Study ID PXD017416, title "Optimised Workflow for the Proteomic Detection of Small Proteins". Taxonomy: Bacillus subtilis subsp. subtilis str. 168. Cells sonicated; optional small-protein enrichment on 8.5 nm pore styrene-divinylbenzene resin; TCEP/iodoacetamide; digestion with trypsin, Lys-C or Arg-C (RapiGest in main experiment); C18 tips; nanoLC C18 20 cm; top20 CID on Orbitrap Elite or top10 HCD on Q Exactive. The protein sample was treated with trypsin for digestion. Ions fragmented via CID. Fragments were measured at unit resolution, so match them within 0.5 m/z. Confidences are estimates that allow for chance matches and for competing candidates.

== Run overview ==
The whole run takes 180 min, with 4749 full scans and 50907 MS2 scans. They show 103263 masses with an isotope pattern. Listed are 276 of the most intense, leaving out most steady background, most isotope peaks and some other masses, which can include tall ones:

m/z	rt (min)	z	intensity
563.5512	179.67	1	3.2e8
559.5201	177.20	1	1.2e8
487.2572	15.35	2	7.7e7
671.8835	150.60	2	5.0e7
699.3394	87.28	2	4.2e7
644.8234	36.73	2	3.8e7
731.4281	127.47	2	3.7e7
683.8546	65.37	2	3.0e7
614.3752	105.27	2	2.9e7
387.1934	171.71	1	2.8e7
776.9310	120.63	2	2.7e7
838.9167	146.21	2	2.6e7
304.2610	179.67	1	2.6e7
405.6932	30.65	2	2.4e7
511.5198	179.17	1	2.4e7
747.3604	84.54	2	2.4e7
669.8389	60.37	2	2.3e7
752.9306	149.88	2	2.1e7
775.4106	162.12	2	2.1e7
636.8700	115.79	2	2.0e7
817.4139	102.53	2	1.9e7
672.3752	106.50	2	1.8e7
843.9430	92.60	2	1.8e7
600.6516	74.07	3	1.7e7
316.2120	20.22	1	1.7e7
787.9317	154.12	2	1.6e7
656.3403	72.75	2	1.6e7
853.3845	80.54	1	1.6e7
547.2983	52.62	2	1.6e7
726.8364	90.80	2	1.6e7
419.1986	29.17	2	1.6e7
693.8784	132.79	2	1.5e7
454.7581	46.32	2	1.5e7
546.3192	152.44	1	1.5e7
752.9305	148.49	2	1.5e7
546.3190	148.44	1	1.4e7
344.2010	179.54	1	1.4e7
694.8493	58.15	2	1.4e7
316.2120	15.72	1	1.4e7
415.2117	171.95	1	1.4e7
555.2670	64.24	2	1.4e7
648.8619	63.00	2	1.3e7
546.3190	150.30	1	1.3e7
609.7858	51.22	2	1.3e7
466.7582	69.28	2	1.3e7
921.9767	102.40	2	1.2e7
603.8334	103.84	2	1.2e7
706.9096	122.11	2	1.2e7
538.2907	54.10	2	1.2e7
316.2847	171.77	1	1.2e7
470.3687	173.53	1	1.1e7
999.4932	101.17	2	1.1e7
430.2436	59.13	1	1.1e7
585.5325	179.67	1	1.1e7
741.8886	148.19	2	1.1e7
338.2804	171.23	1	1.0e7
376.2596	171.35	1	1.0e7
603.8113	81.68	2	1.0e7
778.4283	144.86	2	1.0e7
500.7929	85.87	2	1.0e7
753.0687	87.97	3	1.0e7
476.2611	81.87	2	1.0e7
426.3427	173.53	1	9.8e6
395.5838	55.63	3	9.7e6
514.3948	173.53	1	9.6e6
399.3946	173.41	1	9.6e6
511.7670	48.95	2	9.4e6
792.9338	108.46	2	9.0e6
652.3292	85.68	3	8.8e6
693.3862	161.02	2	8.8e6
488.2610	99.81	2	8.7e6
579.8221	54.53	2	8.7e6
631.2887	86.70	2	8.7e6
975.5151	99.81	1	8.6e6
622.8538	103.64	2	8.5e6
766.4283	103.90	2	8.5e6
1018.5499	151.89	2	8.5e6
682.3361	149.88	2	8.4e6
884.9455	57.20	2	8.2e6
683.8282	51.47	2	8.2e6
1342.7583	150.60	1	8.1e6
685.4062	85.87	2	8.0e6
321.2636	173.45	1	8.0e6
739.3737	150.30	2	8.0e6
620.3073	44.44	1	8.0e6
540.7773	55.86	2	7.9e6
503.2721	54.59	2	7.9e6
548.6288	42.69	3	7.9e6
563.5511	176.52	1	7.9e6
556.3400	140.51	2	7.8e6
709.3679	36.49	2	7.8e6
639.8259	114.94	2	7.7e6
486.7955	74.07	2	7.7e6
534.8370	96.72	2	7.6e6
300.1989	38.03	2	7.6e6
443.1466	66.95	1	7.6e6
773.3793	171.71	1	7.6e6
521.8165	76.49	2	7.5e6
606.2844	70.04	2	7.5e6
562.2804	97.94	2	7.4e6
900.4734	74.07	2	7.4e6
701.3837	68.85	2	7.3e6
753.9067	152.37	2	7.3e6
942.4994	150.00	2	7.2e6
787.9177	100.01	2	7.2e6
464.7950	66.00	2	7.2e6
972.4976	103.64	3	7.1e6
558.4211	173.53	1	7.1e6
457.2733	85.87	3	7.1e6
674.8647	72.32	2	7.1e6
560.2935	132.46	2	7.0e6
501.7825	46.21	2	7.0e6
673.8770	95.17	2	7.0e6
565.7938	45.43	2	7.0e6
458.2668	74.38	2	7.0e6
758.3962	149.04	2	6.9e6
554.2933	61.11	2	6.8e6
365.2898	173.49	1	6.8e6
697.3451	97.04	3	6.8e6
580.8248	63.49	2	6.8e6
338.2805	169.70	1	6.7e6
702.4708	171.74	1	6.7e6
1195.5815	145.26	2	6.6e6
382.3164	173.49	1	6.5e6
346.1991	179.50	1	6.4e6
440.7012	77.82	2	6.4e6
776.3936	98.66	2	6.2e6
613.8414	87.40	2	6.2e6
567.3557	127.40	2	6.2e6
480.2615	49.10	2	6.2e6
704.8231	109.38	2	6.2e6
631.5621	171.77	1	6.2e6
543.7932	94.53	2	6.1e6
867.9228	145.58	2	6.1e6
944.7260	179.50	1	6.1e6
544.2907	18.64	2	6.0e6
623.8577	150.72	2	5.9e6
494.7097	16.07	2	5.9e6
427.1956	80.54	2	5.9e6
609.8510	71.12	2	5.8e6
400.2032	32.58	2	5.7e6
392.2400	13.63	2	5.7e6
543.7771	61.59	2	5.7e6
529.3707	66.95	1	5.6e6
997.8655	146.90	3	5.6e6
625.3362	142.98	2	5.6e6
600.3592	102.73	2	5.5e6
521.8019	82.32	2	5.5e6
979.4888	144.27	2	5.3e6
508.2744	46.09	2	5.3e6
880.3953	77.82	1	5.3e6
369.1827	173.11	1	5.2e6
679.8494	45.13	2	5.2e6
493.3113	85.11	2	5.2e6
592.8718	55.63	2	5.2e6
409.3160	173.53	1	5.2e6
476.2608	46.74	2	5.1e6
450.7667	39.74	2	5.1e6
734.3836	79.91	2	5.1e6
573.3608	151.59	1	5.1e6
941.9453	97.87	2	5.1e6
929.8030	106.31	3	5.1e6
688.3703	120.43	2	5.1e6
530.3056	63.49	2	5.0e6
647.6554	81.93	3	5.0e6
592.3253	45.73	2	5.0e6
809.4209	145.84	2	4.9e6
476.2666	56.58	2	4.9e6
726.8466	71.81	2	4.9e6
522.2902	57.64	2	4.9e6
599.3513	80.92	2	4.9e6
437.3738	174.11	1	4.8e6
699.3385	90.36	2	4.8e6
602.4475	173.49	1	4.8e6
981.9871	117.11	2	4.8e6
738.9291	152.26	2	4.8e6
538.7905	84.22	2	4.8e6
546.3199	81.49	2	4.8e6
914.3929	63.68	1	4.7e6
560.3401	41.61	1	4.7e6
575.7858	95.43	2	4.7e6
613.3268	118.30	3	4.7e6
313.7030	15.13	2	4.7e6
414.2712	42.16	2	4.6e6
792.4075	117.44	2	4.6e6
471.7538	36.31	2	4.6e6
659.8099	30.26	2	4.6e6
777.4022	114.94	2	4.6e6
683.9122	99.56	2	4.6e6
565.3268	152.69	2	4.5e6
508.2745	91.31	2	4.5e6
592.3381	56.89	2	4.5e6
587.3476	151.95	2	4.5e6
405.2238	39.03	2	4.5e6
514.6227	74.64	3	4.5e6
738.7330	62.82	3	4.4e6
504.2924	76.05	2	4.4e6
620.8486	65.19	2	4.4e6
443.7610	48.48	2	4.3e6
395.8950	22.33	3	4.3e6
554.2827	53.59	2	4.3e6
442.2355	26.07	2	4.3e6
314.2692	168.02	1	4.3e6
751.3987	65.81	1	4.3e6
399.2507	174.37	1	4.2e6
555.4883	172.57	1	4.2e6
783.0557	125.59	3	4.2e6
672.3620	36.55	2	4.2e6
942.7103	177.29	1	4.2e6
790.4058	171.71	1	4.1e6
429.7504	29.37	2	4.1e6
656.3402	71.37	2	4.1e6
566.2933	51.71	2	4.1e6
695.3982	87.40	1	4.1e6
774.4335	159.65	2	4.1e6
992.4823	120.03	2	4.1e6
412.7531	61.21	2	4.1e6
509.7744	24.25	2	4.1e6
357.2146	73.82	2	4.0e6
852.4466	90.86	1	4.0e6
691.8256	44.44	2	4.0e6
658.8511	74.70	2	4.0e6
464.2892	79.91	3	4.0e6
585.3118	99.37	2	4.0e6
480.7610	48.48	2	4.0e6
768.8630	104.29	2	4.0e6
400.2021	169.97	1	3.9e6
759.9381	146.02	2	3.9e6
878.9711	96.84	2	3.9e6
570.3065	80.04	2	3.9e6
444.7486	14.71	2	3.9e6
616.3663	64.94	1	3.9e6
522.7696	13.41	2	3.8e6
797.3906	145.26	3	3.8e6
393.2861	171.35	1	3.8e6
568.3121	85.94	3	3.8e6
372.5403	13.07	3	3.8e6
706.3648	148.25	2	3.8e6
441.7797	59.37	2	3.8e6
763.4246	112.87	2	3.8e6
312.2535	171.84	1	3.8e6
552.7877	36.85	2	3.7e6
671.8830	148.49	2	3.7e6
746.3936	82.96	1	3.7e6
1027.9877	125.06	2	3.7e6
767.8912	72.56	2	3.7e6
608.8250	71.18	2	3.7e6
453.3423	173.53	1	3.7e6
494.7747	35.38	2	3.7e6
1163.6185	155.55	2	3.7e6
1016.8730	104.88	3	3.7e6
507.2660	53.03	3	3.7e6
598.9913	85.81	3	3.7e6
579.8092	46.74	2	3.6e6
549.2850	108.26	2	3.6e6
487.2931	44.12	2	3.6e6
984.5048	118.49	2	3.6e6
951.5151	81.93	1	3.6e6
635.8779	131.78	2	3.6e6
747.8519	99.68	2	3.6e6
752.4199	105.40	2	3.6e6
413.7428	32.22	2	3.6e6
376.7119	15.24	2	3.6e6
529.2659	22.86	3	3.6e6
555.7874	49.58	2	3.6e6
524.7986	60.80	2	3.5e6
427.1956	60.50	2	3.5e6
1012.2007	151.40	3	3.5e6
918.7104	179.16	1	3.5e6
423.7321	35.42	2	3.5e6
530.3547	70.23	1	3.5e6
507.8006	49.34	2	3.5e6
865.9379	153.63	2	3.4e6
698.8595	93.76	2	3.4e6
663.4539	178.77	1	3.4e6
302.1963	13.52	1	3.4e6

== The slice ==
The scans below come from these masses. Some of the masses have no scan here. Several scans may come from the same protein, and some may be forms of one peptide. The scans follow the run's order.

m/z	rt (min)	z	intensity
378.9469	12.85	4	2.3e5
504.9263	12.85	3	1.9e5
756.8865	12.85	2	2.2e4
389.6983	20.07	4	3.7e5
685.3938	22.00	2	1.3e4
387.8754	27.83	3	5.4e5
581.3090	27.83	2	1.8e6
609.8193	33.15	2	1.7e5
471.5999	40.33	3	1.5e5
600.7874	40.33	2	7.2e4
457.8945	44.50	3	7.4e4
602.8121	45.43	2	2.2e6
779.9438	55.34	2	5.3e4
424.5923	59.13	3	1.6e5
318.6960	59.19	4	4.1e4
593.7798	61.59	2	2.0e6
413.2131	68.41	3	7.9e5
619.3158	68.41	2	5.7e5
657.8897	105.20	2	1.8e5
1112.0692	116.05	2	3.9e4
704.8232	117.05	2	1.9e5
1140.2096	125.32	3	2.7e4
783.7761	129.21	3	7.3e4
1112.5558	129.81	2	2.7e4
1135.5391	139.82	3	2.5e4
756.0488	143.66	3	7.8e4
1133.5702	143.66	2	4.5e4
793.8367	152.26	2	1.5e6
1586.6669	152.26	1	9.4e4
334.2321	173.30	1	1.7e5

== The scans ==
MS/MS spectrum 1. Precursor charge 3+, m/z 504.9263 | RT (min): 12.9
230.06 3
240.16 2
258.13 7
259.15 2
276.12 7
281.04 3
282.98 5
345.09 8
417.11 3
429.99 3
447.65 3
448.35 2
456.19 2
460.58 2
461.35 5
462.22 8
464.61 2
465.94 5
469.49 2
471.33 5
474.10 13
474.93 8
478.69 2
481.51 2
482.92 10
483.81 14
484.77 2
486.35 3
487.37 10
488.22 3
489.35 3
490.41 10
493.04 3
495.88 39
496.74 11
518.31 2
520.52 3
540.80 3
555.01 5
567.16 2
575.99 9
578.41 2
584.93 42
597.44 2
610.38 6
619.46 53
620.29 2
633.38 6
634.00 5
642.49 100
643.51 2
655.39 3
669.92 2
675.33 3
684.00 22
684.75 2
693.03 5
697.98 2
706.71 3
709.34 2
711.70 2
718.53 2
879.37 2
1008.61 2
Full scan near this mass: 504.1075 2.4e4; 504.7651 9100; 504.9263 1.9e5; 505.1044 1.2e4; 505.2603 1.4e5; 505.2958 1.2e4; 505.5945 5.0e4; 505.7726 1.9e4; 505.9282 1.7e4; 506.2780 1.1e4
Matched peaks: 276.12 (y2); 518.31 (y4); 655.39 (y5); 584.93 (y9^2); 642.49 (y10^2); 230.06 (b2); 345.09 (b3); 474.10 (b4); 555.01 (b9^2); 619.46 (b10^2); 684.00 (b11^2); 258.13 (y2-H2O); 575.99 (y9-H2O^2)
First choice: TKDERVEHLEEK, probability 0.99
Protein: Acetoin:2,6-dichlorophenolindophenol oxidoreductase subunit alpha (acoA, O31404)

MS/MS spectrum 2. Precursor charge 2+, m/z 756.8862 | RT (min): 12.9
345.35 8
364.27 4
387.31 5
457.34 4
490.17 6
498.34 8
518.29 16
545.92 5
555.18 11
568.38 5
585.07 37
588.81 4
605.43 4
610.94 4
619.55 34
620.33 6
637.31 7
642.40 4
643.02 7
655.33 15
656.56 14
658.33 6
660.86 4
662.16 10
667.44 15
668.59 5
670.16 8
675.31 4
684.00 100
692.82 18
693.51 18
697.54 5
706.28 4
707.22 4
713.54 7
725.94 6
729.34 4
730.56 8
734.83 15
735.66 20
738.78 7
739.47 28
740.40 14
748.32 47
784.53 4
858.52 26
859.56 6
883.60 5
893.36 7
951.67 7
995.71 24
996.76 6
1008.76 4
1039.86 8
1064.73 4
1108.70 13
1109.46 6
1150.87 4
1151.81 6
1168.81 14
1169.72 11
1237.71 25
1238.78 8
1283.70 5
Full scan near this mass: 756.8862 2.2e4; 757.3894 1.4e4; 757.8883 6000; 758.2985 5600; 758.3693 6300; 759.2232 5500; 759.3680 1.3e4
The same neutral mass as scan 1, at another charge and at about the same time. Recurring here: scan 1's b3, b9^2, b10^2, b11^2, y4, y5, y9^2 and y10^2.
Matched peaks: 518.29 (y4); 655.33 (y5); 784.53 (y6); 883.60 (y7); 1039.86 (y8); 1168.81 (y9); 585.07 (y9^2); 1283.70 (y10); 642.40 (y10^2); 345.35 (b3); 729.34 (b6); 858.52 (b7); 995.71 (b8); 498.34 (b8^2); 1108.70 (b9); 555.18 (b9^2); 1237.71 (b10); 619.55 (b10^2); 684.00 (b11^2); 387.31 (y3-H2O); 1151.81 (y9-NH3); 457.34 (b4-NH3); 748.32 (precursor-H2O^2); 859.56 (b7 iso1); 996.76 (b8 iso1); 1169.72 (y9 iso1); 1238.78 (b10 iso1)
First choice: TKDERVEHLEEK, probability 0.99
Protein: Acetoin:2,6-dichlorophenolindophenol oxidoreductase subunit alpha (acoA, O31404)

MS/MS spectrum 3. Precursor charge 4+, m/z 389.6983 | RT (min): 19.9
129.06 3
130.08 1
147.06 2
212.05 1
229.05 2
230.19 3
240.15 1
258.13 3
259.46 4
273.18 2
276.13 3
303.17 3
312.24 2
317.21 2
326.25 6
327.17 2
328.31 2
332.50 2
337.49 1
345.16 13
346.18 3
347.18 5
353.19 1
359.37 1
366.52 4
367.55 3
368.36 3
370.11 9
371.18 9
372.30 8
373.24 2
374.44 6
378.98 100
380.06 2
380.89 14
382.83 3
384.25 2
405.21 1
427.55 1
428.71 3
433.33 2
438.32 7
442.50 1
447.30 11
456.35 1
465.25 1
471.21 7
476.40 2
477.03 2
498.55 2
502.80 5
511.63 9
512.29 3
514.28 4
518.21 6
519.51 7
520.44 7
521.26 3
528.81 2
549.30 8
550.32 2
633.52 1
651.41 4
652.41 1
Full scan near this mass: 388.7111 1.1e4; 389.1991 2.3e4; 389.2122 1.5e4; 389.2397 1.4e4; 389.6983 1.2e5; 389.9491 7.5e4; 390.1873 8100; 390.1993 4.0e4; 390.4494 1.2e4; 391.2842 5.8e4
Matched peaks: 276.13 (y2); 518.21 (y4); 370.11 (b3-H2O); 371.18 (b3-NH3)
First choice: (+43.01)-TKDERVEHLEEK, probability 0.60; else TK(+43.01)DERVEHLEEK, probability 0.10; else something unlisted, probability 0.30
Protein: Acetoin:2,6-dichlorophenolindophenol oxidoreductase subunit alpha (acoA, O31404), if the peptide is right

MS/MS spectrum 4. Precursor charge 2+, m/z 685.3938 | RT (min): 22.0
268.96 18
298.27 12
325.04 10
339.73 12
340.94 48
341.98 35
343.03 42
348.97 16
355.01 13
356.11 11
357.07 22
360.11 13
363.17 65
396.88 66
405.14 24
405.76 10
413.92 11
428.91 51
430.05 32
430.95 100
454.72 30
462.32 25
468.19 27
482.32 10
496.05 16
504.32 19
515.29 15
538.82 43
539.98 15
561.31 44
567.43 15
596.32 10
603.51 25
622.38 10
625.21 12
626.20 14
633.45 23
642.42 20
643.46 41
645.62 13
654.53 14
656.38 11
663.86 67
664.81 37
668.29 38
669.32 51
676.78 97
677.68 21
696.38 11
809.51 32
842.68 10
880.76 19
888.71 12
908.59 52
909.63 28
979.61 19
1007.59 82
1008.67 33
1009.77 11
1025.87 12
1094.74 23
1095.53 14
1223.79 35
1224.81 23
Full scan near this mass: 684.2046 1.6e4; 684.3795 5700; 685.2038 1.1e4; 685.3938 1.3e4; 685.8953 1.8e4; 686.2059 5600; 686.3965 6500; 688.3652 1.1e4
Matched peaks: 363.17 (y3); 462.32 (y4); 561.31 (y5); 888.71 (y8); 1025.87 (y9); 482.32 (b4); 696.38 (b6); 348.97 (b6^2); 809.51 (b7); 908.59 (b8); 1007.59 (b9); 1094.74 (b10); 1223.79 (b11); 656.38 (y6-H2O); 567.43 (a5); 676.78 (precursor-H2O^2); 909.63 (b8 iso1); 1008.67 (b9 iso1); 1224.81 (b11 iso1)
First choice: RTSHITIVVSEK, probability 0.99
Protein: Large ribosomal subunit protein uL22 (rplV, P42060)

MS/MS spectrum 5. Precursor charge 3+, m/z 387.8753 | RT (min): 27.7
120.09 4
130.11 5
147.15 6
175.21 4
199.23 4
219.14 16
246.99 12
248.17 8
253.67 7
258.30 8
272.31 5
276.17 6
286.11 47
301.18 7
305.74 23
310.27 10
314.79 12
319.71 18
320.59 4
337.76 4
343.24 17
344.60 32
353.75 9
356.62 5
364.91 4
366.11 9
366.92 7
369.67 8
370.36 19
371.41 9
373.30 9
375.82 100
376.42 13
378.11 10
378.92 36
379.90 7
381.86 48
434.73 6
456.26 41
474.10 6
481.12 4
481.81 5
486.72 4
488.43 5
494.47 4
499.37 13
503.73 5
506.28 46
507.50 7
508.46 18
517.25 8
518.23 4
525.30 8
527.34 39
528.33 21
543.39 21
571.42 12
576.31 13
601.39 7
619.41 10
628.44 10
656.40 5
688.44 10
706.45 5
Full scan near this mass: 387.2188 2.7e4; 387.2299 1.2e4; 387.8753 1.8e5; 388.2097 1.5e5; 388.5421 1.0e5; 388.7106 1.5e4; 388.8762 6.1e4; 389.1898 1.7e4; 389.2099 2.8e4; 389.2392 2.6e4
Matched peaks: 147.15 (y1); 276.17 (y2); 506.28 (y4); 619.41 (y5); 310.27 (y5^2); 706.45 (y6); 353.75 (y6^2); 286.11 (b2); 343.24 (b3); 456.26 (b4); 543.39 (b5); 272.31 (b5^2); 656.40 (b6); 508.46 (b9^2); 130.11 (y1-NH3); 601.39 (y5-H2O); 688.44 (y6-H2O); 525.30 (b5-H2O); 319.71 (b6-H2O^2); 370.36 (b7-H2O^2); 499.37 (b9-H2O^2); 381.86 (precursor-H2O^3)
First choice: REGLSLTEEK, probability 0.99
Protein: Acetoin:2,6-dichlorophenolindophenol oxidoreductase subunit alpha (acoA, O31404)

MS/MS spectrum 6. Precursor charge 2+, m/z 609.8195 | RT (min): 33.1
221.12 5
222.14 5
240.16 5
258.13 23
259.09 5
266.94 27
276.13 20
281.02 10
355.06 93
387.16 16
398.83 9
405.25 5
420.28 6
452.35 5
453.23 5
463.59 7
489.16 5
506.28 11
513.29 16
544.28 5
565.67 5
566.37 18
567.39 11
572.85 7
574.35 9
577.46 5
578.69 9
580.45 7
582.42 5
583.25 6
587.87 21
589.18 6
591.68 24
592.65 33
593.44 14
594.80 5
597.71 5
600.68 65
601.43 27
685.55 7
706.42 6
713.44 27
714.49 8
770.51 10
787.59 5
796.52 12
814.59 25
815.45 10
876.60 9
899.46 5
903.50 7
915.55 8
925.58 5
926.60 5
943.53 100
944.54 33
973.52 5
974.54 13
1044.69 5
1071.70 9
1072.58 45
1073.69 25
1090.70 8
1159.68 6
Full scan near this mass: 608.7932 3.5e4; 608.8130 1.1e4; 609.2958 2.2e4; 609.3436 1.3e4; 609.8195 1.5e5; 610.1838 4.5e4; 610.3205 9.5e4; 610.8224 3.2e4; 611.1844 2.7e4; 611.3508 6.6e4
Relative to scan 5, the neutral mass is about 57.02 Da heavier. Shared peaks include that scan's y2, y4 and y6. Shifted by that mass: that scan's b4 to 513.29, b6 to 713.44.
Matched peaks: 276.13 (y2); 405.25 (y3); 506.28 (y4); 706.42 (y6); 876.60 (y8); 513.29 (b4); 713.44 (b6); 814.59 (b7); 943.53 (b8); 1072.58 (b9); 258.13 (y2-H2O); 387.16 (y3-H2O); 489.16 (y4-NH3); 582.42 (b5-H2O); 583.25 (b5-NH3); 796.52 (b7-H2O); 925.58 (b8-H2O); 926.60 (b8-NH3); 915.55 (a8); 600.68 (precursor-H2O^2); 714.49 (b6 iso1); 815.45 (b7 iso1); 944.54 (b8 iso1); 1073.69 (b9 iso1)
First choice: (+57.02)-REGLSLTEEK, probability 0.65; else something unlisted, probability 0.35
Protein: Acetoin:2,6-dichlorophenolindophenol oxidoreductase subunit alpha (acoA, O31404), if the peptide is right

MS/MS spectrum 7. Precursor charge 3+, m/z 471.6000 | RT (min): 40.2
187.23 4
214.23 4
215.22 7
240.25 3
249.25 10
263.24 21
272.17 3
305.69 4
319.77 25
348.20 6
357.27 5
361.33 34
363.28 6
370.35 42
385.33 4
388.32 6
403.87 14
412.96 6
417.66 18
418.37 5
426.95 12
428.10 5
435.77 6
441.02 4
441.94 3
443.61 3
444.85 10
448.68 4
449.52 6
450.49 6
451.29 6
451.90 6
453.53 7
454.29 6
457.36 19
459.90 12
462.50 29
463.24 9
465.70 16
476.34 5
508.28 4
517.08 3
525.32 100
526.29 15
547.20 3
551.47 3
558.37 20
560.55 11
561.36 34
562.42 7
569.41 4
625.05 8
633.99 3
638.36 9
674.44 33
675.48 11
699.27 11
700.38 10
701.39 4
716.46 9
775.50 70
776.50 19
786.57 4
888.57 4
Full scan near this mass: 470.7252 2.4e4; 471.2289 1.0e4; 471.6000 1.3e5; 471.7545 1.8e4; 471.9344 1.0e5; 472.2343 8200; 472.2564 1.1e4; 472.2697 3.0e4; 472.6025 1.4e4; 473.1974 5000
Compared with scan 4, this peptide measures about 43.01 Da heavier. Recurring here: scan 4's y3, y5 and y8. Shifted by that mass, divided by the ion's charge: scan 4's b4 to 525.32, b6^2 to 370.35.
Matched peaks: 363.28 (y3); 561.36 (y5); 674.44 (y6); 775.50 (y7); 888.57 (y8); 444.85 (y8^2); 525.32 (b4); 263.24 (b4^2); 638.36 (b5); 319.77 (b5^2); 370.35 (b6^2); 426.95 (b7^2); 476.34 (b8^2); 569.41 (b10^2); 633.99 (b11^2); 508.28 (b4-NH3); 361.33 (b6-H2O^2); 560.55 (b10-H2O^2); 625.05 (b11-H2O^2); 465.70 (precursor-H2O^3); 526.29 (b4 iso1); 562.42 (y5 iso1); 675.48 (y6 iso1); 776.50 (y7 iso1)
First choice: (+43.01)-RTSHITIVVSEK, probability 0.80; else something unlisted, probability 0.20
Protein: Large ribosomal subunit protein uL22 (rplV, P42060), if the peptide is right

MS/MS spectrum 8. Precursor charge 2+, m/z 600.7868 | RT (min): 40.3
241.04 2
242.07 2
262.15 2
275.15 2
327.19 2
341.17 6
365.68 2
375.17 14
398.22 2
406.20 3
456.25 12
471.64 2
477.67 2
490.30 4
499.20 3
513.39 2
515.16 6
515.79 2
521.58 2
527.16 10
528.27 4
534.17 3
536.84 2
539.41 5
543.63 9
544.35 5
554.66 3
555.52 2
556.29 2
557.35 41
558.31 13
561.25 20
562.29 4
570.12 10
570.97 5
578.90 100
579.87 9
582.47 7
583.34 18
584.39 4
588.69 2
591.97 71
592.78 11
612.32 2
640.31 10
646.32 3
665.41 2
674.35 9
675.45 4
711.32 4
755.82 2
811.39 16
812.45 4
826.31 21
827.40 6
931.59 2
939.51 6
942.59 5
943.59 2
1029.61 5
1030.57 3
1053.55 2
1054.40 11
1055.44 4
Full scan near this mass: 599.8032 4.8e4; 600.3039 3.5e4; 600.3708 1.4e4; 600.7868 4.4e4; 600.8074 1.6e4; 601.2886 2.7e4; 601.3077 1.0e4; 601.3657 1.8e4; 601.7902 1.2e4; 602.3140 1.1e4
Matched peaks: 262.15 (y2); 375.17 (y3); 490.30 (y4); 561.25 (y5); 674.35 (y6); 811.39 (y7); 406.20 (y7^2); 1029.61 (y9); 543.63 (y10^2); 527.16 (b5); 640.31 (b6); 711.32 (b7); 826.31 (b8); 939.51 (b9); 1054.40 (b10); 241.04 (b3-H2O); 499.20 (a5); 591.97 (precursor-H2O^2); 528.27 (b5 iso1); 562.29 (y5 iso1); 675.45 (y6 iso1); 812.45 (y7 iso1); 827.40 (b8 iso1); 1030.57 (y9 iso1); 1055.44 (b10 iso1)
First choice: (+57.02)-GGSMHIADLDK, probability 0.70; else something unlisted, probability 0.30
Protein: Acetoin:2,6-dichlorophenolindophenol oxidoreductase subunit alpha (acoA, O31404), if the peptide is right

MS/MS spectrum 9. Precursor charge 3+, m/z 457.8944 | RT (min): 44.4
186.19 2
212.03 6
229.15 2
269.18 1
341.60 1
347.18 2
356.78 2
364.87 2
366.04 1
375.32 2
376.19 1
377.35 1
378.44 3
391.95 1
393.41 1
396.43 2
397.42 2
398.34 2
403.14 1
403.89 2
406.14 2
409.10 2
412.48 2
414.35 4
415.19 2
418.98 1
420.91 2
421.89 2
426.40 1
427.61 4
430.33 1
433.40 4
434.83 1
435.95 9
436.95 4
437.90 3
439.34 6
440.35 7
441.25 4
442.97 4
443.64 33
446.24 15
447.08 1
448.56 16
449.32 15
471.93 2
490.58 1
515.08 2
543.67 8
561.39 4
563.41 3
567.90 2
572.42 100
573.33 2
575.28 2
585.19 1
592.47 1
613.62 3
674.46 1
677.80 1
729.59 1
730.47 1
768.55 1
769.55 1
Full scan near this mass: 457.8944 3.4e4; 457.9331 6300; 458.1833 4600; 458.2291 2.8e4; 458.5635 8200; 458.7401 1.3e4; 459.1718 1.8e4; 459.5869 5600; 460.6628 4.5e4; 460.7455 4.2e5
Matched peaks: 572.42 (y11^2); 229.15 (b2); 613.62 (b12^2)
First choice: (+43.01)-GKGGSMHIADLDK, probability 0.70; else GK(+43.01)GGSMHIADLDK, probability 0.20; else something unlisted, probability 0.10
Protein: Acetoin:2,6-dichlorophenolindophenol oxidoreductase subunit alpha (acoA, O31404)

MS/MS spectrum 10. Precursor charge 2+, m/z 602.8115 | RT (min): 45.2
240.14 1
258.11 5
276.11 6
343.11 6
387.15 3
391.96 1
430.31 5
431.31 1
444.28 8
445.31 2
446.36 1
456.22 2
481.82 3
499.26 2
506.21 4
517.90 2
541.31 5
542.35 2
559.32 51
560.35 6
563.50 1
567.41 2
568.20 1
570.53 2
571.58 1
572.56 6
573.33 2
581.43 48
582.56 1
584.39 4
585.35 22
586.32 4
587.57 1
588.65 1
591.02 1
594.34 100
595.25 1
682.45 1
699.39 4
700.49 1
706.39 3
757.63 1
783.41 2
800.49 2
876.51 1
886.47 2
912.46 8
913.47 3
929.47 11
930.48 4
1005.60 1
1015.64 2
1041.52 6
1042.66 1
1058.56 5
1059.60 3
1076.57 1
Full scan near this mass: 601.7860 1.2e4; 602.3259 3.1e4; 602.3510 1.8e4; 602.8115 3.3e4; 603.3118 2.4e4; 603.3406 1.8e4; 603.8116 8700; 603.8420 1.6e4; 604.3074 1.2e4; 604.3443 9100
Against scan 5, the neutral mass is about 43.00 Da heavier. Shared peaks include that scan's y2, y4 and y6. Shifted by that mass: scan 5's b5 to 586.32, b6 to 699.39.
Matched peaks: 276.11 (y2); 506.21 (y4); 706.39 (y6); 586.32 (b5); 699.39 (b6); 800.49 (b7); 929.47 (b8); 1058.56 (b9); 258.11 (y2-H2O); 387.15 (y3-H2O); 783.41 (b7-NH3); 912.46 (b8-NH3); 1041.52 (b9-NH3); 700.49 (b6 iso1); 913.47 (b8-NH3 iso1); 930.48 (b8 iso1); 1042.66 (b9-NH3 iso1); 1059.60 (b9 iso1)
First choice: (+43.01)-REGLSLTEEK, probability 0.85; else something unlisted, probability 0.15
Protein: Acetoin:2,6-dichlorophenolindophenol oxidoreductase subunit alpha (acoA, O31404)

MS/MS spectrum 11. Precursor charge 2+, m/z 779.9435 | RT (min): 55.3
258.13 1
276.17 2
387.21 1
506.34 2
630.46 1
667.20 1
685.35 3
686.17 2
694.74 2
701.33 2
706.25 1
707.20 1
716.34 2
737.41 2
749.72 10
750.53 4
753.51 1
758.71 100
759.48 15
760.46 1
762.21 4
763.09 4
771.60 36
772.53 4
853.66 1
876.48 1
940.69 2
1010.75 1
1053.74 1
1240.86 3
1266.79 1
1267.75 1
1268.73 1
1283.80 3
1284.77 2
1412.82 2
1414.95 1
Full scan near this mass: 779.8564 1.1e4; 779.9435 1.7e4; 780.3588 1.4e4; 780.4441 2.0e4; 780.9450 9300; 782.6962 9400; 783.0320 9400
Matched peaks: 276.17 (y2); 506.34 (y4); 1053.74 (b9); 1283.80 (b11); 1412.82 (b12); 1284.77 (b11 iso1)
First choice: (+43.01)-LLKREGLSLTEEK, probability 0.45; else LLK(+43.01)REGLSLTEEK, probability 0.20; else something unlisted, probability 0.35
Protein: Acetoin:2,6-dichlorophenolindophenol oxidoreductase subunit alpha (acoA, O31404), if the peptide is right

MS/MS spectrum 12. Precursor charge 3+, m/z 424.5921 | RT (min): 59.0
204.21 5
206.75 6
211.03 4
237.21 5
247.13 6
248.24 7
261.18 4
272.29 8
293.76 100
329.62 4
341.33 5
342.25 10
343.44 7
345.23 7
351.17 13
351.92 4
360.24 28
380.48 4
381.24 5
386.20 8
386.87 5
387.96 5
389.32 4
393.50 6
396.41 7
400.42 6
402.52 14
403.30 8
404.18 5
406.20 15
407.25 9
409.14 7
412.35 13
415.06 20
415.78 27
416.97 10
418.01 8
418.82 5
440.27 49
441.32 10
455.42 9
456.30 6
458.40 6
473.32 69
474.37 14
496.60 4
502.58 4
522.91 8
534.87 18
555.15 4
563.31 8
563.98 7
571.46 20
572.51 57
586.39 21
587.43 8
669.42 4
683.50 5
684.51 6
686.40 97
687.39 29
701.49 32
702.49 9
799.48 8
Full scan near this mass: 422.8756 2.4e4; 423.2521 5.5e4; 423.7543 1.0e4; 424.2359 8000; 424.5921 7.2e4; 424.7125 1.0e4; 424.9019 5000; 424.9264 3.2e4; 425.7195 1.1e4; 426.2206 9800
Matched peaks: 204.21 (y2); 360.24 (y3); 473.32 (y4); 586.39 (y5); 293.76 (y5^2); 701.49 (y6); 522.91 (y9^2); 341.33 (b3); 440.27 (b4); 571.46 (b5); 686.40 (b6); 799.48 (b7); 534.87 (b9^2); 563.31 (b10^2); 412.35 (a4); 342.25 (y3-H2O or y6-H2O^2); 441.32 (b4 iso1); 474.37 (y4 iso1); 587.43 (y5 iso1); 687.39 (b6 iso1); 702.49 (y6 iso1)
First choice: ARLVMDLIRGK, probability 0.99
Protein: Large ribosomal subunit protein uL22 (rplV, P42060)

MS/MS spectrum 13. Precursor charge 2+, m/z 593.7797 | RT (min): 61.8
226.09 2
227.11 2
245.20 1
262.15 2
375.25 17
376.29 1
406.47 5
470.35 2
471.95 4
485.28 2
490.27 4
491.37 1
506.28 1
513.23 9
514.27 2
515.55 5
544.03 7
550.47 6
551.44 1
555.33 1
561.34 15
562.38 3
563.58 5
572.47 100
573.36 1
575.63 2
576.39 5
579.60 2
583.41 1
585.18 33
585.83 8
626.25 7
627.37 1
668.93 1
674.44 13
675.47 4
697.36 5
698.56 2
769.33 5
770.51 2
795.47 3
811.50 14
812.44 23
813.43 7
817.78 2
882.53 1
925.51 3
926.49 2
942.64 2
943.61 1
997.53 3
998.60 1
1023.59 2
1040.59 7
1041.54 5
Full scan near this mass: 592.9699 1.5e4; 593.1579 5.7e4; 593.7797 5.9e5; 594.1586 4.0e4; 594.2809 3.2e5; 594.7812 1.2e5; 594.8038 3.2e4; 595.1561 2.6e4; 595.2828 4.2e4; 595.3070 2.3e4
Matched peaks: 262.15 (y2); 375.25 (y3); 490.27 (y4); 561.34 (y5); 674.44 (y6); 811.50 (y7); 406.47 (y7^2); 942.64 (y8); 471.95 (y8^2); 515.55 (y9^2); 544.03 (y10^2); 513.23 (b5); 626.25 (b6); 697.36 (b7); 812.44 (b8); 1040.59 (b10); 227.11 (b3-H2O); 485.28 (a5); 585.18 (precursor-H2O^2); 491.37 (y4 iso1); 514.27 (b5 iso1); 562.38 (y5 iso1); 627.37 (b6 iso1); 675.47 (y6 iso1); 698.56 (b7 iso1); 813.43 (b8 iso1); 943.61 (y8 iso1); 1041.54 (b10 iso1)
First choice: (+43.01)-GGSMHIADLDK, probability 0.85; else something unlisted, probability 0.15
Protein: Acetoin:2,6-dichlorophenolindophenol oxidoreductase subunit alpha (acoA, O31404)

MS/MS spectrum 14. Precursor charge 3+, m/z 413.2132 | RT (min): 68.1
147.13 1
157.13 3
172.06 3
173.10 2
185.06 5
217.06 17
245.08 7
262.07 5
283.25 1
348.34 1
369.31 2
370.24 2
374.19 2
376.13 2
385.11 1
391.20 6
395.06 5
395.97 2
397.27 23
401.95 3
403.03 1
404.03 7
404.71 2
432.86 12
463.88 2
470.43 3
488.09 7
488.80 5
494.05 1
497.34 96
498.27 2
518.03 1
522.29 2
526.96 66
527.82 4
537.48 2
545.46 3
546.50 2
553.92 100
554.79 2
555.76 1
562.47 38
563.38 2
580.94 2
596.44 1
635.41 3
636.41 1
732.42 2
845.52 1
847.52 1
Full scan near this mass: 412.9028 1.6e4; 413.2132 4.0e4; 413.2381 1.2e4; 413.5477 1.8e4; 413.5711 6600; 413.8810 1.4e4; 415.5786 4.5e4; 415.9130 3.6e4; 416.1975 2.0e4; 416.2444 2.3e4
Matched peaks: 262.07 (y2); 391.20 (y3); 432.86 (y7^2); 497.34 (y8^2); 553.92 (y9^2); 217.06 (a2)
First choice: MLEIRGFEDK, probability 0.99
Protein: Acetoin:2,6-dichlorophenolindophenol oxidoreductase subunit alpha (acoA, O31404)

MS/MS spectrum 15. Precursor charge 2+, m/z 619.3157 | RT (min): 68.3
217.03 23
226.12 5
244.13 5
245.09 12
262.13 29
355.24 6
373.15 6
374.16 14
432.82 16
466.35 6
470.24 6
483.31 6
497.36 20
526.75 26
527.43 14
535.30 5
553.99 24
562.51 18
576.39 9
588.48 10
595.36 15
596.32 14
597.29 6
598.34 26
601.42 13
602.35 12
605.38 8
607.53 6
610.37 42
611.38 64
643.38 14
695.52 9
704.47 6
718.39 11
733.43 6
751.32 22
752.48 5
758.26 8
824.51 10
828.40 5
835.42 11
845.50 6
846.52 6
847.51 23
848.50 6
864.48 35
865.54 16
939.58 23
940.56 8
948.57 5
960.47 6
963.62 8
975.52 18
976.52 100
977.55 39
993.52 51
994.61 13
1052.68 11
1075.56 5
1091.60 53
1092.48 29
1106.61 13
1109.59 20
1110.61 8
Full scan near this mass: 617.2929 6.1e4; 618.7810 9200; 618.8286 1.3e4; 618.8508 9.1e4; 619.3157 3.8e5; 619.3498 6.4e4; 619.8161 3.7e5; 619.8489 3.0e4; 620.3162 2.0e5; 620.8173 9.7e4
Same neutral mass as scan 14, in a different charge state and at about the same time. The peaks in common include that scan's y2, y7^2, y8^2 and y9^2.
Matched peaks: 262.13 (y2); 595.36 (y5); 751.32 (y6); 864.48 (y7); 432.82 (y7^2); 993.52 (y8); 497.36 (y8^2); 1106.61 (y9); 553.99 (y9^2); 374.16 (b3); 643.38 (b5); 847.51 (b7); 976.52 (b8); 1091.60 (b9); 244.13 (y2-H2O); 373.15 (y3-H2O); 733.43 (y6-H2O); 846.52 (y7-H2O); 975.52 (y8-H2O); 470.24 (b4-NH3); 948.57 (a8); 245.09 (b2 or y2-NH3); 610.37 (precursor-H2O^2); 752.48 (y6 iso1); 848.50 (b7 iso1); 865.54 (y7 iso1); 977.55 (b8 iso1); 994.61 (y8 iso1); 1092.48 (b9 iso1)
First choice: MLEIRGFEDK, probability 0.99
Protein: Acetoin:2,6-dichlorophenolindophenol oxidoreductase subunit alpha (acoA, O31404)

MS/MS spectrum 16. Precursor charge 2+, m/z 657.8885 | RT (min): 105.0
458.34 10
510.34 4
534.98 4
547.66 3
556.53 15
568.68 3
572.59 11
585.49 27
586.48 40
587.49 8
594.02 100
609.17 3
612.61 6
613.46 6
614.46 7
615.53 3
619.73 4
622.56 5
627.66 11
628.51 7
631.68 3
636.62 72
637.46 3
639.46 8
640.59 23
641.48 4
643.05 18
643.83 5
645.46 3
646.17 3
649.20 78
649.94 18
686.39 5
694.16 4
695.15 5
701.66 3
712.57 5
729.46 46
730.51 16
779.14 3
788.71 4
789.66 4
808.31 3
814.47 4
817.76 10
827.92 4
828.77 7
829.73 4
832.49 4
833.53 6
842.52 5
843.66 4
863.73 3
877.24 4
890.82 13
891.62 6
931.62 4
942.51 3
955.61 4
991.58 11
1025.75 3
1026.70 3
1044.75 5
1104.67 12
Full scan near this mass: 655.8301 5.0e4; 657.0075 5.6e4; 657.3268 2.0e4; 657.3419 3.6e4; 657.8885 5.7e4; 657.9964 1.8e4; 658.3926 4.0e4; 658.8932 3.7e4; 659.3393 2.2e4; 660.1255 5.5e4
Compared with scan 12, the neutral mass is about 43.01 Da heavier. Shared peaks include that scan's y5. Moved by the same mass, divided by the ion's charge: that scan's b5 to 614.46, b6 to 729.46, b7 to 842.52, b9^2 to 556.53.
Matched peaks: 586.48 (y5); 832.49 (y7); 931.62 (y8); 1044.75 (y9); 614.46 (b5); 729.46 (b6); 842.52 (b7); 955.61 (b8); 556.53 (b9^2); 1026.70 (y9-H2O); 649.20 (precursor-H2O^2); 587.49 (y5 iso1); 615.53 (b5 iso1); 730.51 (b6 iso1)
First choice: (+43.01)-ARLVMDLIRGK, probability 0.80; else something unlisted, probability 0.20
Protein: Large ribosomal subunit protein uL22 (rplV, P42060), if the peptide is right

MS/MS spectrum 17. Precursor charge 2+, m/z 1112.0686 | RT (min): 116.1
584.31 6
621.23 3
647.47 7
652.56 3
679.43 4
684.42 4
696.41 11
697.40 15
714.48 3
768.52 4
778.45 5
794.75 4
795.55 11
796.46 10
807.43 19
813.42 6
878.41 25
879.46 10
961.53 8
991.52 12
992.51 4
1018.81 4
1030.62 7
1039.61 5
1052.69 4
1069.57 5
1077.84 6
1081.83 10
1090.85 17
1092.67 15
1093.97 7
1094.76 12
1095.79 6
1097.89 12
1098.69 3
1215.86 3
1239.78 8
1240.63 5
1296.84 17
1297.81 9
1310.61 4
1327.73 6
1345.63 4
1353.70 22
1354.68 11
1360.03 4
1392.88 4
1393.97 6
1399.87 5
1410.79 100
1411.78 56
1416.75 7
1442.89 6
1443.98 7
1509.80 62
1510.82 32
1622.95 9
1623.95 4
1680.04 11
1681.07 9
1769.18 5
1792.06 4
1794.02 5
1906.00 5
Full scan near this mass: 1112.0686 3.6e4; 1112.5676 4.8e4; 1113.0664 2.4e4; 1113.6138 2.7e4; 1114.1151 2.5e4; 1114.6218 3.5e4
Matched peaks: 647.47 (y7); 807.43 (y8); 878.41 (y9); 991.52 (y10); 1092.67 (y11); 1239.78 (y12); 1296.84 (y13); 1353.70 (y14); 1410.79 (y15); 1509.80 (y16); 1622.95 (y17); 1680.04 (y18); 1794.02 (y19); 961.53 (y21^2); 714.48 (b8); 813.42 (b9); 1345.63 (b15); 1416.75 (b16); 1792.06 (b20); 1392.88 (y15-H2O); 584.31 (b7-NH3); 696.41 (b8-H2O); 697.40 (b8-NH3); 795.55 (b9-H2O); 1215.86 (b14-NH3); 1327.73 (b15-H2O); 1399.87 (b16-NH3); 879.46 (y9 iso1); 992.51 (y10 iso1); 1240.63 (y12 iso1); 1297.81 (y13 iso1); 1354.68 (y14 iso1); 1411.78 (y15 iso1); 1510.82 (y16 iso1); 1623.95 (y17 iso1); 1681.07 (y18 iso1)
First choice: GMLGANGIVGGGFTLAC(+57.02)GSALTAK, probability 0.99
Protein: Acetoin:2,6-dichlorophenolindophenol oxidoreductase subunit alpha (acoA, O31404)

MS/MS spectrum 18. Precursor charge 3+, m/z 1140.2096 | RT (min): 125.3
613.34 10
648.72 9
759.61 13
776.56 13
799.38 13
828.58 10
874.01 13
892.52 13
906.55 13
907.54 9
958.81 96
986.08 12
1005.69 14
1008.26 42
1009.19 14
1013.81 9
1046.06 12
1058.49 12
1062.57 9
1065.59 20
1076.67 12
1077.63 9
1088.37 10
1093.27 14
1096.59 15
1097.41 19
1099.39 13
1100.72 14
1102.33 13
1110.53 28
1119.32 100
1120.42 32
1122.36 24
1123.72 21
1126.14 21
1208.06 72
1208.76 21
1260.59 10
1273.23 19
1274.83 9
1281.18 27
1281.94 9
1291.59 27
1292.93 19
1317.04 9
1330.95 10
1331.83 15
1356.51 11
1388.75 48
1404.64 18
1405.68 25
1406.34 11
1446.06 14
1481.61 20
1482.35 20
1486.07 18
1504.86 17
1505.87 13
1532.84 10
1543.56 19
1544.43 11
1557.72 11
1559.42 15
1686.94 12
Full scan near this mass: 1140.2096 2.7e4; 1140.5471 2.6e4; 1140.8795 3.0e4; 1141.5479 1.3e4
Matched peaks: no assignments
First choice: unknown

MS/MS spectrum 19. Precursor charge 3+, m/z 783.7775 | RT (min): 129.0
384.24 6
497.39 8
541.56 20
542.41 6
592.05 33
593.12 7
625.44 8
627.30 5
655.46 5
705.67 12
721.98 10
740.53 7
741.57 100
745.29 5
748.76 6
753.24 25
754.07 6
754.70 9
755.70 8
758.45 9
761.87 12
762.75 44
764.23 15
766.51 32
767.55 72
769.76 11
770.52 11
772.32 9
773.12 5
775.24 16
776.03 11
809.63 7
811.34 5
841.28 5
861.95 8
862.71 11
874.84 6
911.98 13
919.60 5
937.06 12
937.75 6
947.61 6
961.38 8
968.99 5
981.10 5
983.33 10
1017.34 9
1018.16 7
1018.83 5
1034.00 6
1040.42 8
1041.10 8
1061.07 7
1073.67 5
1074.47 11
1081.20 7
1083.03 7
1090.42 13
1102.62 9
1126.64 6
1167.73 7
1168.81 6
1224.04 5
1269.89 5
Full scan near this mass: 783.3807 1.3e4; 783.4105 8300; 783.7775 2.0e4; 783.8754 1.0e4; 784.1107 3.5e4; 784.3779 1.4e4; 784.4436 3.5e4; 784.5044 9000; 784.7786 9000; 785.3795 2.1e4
Matched peaks: 541.56 (y10^2); 592.05 (y11^2); 705.67 (y13^2); 861.95 (y16^2); 911.98 (y17^2); 1040.42 (y20^2); 627.30 (b6); 1167.73 (b11); 981.10 (b19^2); 761.87 (y14^2 or b14^2); 1168.81 (b11 iso1)
First choice: (+43.01)-QVGEAVSILNLTPRAASPIIEK, probability 0.35; else something unlisted, probability 0.65
Protein: Large ribosomal subunit protein uL22 (rplV, P42060), if the peptide is right

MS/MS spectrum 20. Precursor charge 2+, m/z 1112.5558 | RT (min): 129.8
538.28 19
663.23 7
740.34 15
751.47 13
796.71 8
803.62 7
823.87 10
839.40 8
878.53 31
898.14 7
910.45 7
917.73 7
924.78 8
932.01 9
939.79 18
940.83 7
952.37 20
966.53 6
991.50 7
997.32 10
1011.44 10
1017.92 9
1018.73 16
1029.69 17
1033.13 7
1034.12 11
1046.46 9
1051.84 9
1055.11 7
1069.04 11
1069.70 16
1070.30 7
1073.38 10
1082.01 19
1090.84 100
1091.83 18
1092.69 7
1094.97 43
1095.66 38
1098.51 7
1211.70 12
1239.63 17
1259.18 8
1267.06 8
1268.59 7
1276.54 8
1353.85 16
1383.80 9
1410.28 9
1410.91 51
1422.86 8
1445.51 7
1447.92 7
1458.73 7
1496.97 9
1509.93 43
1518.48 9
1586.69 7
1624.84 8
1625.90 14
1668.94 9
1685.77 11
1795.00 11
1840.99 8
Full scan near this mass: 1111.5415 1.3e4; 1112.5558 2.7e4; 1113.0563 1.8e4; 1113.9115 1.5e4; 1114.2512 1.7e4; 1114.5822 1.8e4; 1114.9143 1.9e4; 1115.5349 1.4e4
Relative to scan 17, this peptide measures about 0.97 Da heavier. The peaks in common include that scan's y9, y10, y12, y14, y15 and y16.
Matched peaks: 878.53 (y9); 991.50 (y10); 1239.63 (y12); 1353.85 (y14); 1410.91 (y15); 1509.93 (y16); 1795.00 (y19); 898.14 (y19^2); 1018.73 (y22^2); 924.78 (y20-H2O^2); 796.71 (b9-H2O); 910.45 (b11-H2O)
First choice: GMLGAN(+0.98)GIVGGGFTLAC(+57.02)GSALTAK, probability 0.75; else something unlisted, probability 0.25
Protein: Acetoin:2,6-dichlorophenolindophenol oxidoreductase subunit alpha (acoA, O31404), if the peptide is right

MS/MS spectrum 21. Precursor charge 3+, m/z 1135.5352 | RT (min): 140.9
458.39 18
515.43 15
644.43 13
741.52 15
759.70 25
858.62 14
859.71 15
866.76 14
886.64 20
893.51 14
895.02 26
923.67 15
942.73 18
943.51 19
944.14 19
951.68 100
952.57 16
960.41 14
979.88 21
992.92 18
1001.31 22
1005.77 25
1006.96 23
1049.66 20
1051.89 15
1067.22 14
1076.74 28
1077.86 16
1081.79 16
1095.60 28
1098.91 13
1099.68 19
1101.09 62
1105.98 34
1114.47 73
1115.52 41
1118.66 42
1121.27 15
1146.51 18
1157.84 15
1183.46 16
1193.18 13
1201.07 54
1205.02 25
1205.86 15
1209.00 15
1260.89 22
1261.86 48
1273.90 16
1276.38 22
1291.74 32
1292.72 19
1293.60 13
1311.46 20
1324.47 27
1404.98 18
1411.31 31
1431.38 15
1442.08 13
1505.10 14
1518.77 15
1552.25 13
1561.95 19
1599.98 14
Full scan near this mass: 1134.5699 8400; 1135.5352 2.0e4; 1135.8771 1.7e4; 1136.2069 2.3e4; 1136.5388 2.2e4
Matched peaks: 458.39 (y4); 515.43 (y5); 644.43 (y6); 759.70 (y7); 858.62 (y8); 1005.77 (y9); 1076.74 (y10); 1205.02 (y11); 1291.74 (y12); 1404.98 (y13); 1081.79 (y20^2); 1146.51 (y21^2); 1114.47 (b10); 895.02 (b16^2); 1001.31 (b18^2); 1101.09 (b20^2); 741.52 (y7-H2O); 1273.90 (y12-H2O); 942.73 (b17-H2O^2); 951.68 (b9 or b17^2); 1077.86 (y10 iso1); 1115.52 (b10 iso1); 1205.86 (y11 iso1); 1292.72 (y12 iso1)
First choice: (+43.01)-SAIANAEHNYEMDANNLVISQAFVDEGPTLK, probability 0.30; else something unlisted, probability 0.70
Protein: Large ribosomal subunit protein uL22 (rplV, P42060), if the peptide is right

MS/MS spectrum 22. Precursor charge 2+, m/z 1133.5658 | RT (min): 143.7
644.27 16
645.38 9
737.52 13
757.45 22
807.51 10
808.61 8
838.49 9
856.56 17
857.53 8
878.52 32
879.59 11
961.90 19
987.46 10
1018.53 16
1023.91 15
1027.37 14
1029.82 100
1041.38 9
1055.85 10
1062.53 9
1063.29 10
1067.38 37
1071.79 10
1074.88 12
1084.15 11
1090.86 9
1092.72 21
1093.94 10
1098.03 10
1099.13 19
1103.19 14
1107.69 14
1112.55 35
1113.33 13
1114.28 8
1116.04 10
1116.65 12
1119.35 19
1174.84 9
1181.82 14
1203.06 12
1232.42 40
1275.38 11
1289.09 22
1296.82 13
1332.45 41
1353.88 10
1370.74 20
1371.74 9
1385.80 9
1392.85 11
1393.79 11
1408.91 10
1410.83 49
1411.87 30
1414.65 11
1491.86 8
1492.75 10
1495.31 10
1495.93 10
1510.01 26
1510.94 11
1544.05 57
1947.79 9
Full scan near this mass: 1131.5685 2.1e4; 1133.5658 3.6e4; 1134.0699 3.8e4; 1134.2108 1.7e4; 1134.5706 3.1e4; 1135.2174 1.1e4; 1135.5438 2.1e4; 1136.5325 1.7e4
Compared with scan 17, this peptide measures about 42.99 Da heavier. Recurring here: that scan's y8, y9, y11, y13, y14, y15 and y16. Shifted by that mass: scan 17's b8 to 757.45, b9 to 856.56.
Matched peaks: 807.51 (y8); 878.52 (y9); 1092.72 (y11); 1296.82 (y13); 1353.88 (y14); 1410.83 (y15); 1510.01 (y16); 644.27 (b7); 757.45 (b8); 856.56 (b9); 1491.86 (y16-H2O); 838.49 (b9-H2O); 1370.74 (b15-H2O); 857.53 (b9 iso1); 879.59 (y9 iso1); 1411.87 (y15 iso1); 1510.94 (y16 iso1)
First choice: (+43.01)-GMLGANGIVGGGFTLAC(+57.02)GSALTAK, probability 0.90
Protein: Acetoin:2,6-dichlorophenolindophenol oxidoreductase subunit alpha (acoA, O31404)

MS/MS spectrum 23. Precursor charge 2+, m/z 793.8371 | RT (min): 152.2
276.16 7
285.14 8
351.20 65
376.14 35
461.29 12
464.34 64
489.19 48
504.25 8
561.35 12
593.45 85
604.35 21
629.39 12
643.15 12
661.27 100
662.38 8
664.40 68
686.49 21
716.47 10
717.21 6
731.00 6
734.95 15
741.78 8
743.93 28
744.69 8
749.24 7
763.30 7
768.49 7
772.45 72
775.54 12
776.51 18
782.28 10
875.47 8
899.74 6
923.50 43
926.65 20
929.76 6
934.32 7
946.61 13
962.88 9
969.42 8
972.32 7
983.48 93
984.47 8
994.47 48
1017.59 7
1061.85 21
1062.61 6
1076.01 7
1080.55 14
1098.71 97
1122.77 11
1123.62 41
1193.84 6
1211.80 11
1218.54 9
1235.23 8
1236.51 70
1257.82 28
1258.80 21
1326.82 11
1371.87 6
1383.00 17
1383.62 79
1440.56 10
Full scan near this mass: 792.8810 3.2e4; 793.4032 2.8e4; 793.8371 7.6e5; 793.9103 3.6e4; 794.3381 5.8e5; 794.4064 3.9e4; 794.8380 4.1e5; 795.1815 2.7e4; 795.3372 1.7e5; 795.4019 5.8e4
Matched peaks: 351.20 (y3); 464.34 (y4); 593.45 (y5); 664.40 (y6); 926.65 (y8); 983.48 (y9); 1098.71 (y10); 1211.80 (y11); 1326.82 (y12); 743.93 (y13^2); 376.14 (b3); 489.19 (b4); 604.35 (b5); 661.27 (b6); 923.50 (b8); 994.47 (b9); 1123.62 (b10); 1236.51 (b11); 1383.62 (b12); 1440.56 (b13); 1080.55 (y10-H2O); 734.95 (y13-H2O^2); 643.15 (b6-H2O); 1218.54 (b11-H2O); 461.29 (a4); 662.38 (b6 iso1); 984.47 (y9 iso1)
First choice: (+43.01)-GC(+57.02)DLDGMMAEIFGK, probability 0.90
Protein: Acetoin:2,6-dichlorophenolindophenol oxidoreductase subunit alpha (acoA, O31404)

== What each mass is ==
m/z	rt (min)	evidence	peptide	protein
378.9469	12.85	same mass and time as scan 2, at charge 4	TKDERVEHLEEK	acoA
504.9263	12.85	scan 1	TKDERVEHLEEK	acoA
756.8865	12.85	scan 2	TKDERVEHLEEK	acoA
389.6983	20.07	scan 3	(+43.01)-TKDERVEHLEEK (uncertain)	acoA, if the peptide is right
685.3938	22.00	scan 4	RTSHITIVVSEK	rplV
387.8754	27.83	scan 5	REGLSLTEEK	acoA
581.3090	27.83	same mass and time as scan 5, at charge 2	REGLSLTEEK	acoA
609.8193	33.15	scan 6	(+57.02)-REGLSLTEEK (uncertain)	acoA, if the peptide is right
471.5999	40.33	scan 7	(+43.01)-RTSHITIVVSEK (uncertain)	rplV, if the peptide is right
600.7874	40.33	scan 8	(+57.02)-GGSMHIADLDK (uncertain)	acoA, if the peptide is right
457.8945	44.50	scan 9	(+43.01)-GKGGSMHIADLDK (site uncertain)	acoA
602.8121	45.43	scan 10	(+43.01)-REGLSLTEEK	acoA
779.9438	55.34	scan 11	(+43.01)-LLKREGLSLTEEK (only a guess)	acoA, if the peptide is right
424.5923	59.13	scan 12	ARLVMDLIRGK	rplV
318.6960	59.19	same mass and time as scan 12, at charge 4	ARLVMDLIRGK	rplV
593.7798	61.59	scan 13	(+43.01)-GGSMHIADLDK	acoA
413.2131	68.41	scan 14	MLEIRGFEDK	acoA
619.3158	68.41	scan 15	MLEIRGFEDK	acoA
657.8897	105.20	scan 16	(+43.01)-ARLVMDLIRGK (uncertain)	rplV, if the peptide is right
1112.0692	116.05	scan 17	GMLGANGIVGGGFTLAC(+57.02)GSALTAK	acoA
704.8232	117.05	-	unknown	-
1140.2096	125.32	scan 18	unknown	-
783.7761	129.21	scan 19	(+43.01)-QVGEAVSILNLTPRAASPIIEK (only a guess)	rplV, if the peptide is right
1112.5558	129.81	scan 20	GMLGAN(+0.98)GIVGGGFTLAC(+57.02)GSALTAK (uncertain)	acoA, if the peptide is right
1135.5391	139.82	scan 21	(+43.01)-SAIANAEHNYEMDANNLVISQAFVDEGPTLK (only a guess)	rplV, if the peptide is right
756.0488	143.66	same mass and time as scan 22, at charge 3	(+43.01)-GMLGANGIVGGGFTLAC(+57.02)GSALTAK	acoA
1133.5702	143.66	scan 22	(+43.01)-GMLGANGIVGGGFTLAC(+57.02)GSALTAK	acoA
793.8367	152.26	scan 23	(+43.01)-GC(+57.02)DLDGMMAEIFGK	acoA
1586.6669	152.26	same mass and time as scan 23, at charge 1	(+43.01)-GC(+57.02)DLDGMMAEIFGK	acoA
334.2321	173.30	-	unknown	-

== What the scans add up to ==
- Scans 1, 2, 5, 9, 10, 13, 14, 15, 17, 22 and 23: 7 peptides of Acetoin:2,6-dichlorophenolindophenol oxidoreductase subunit alpha (acoA, O31404). These scans cover residues 6-15, 23-32, 83-96, 103-139 and 261-272 of its 333 residues. Scans 3, 6, 8, 11 and 20 may belong here too.
- Scans 4 and 12: 2 peptides of Large ribosomal subunit protein uL22 (rplV, P42060). These scans cover residues 17-27 and 99-110 of its 113 residues. Scans 7, 16, 19 and 21 may belong here too.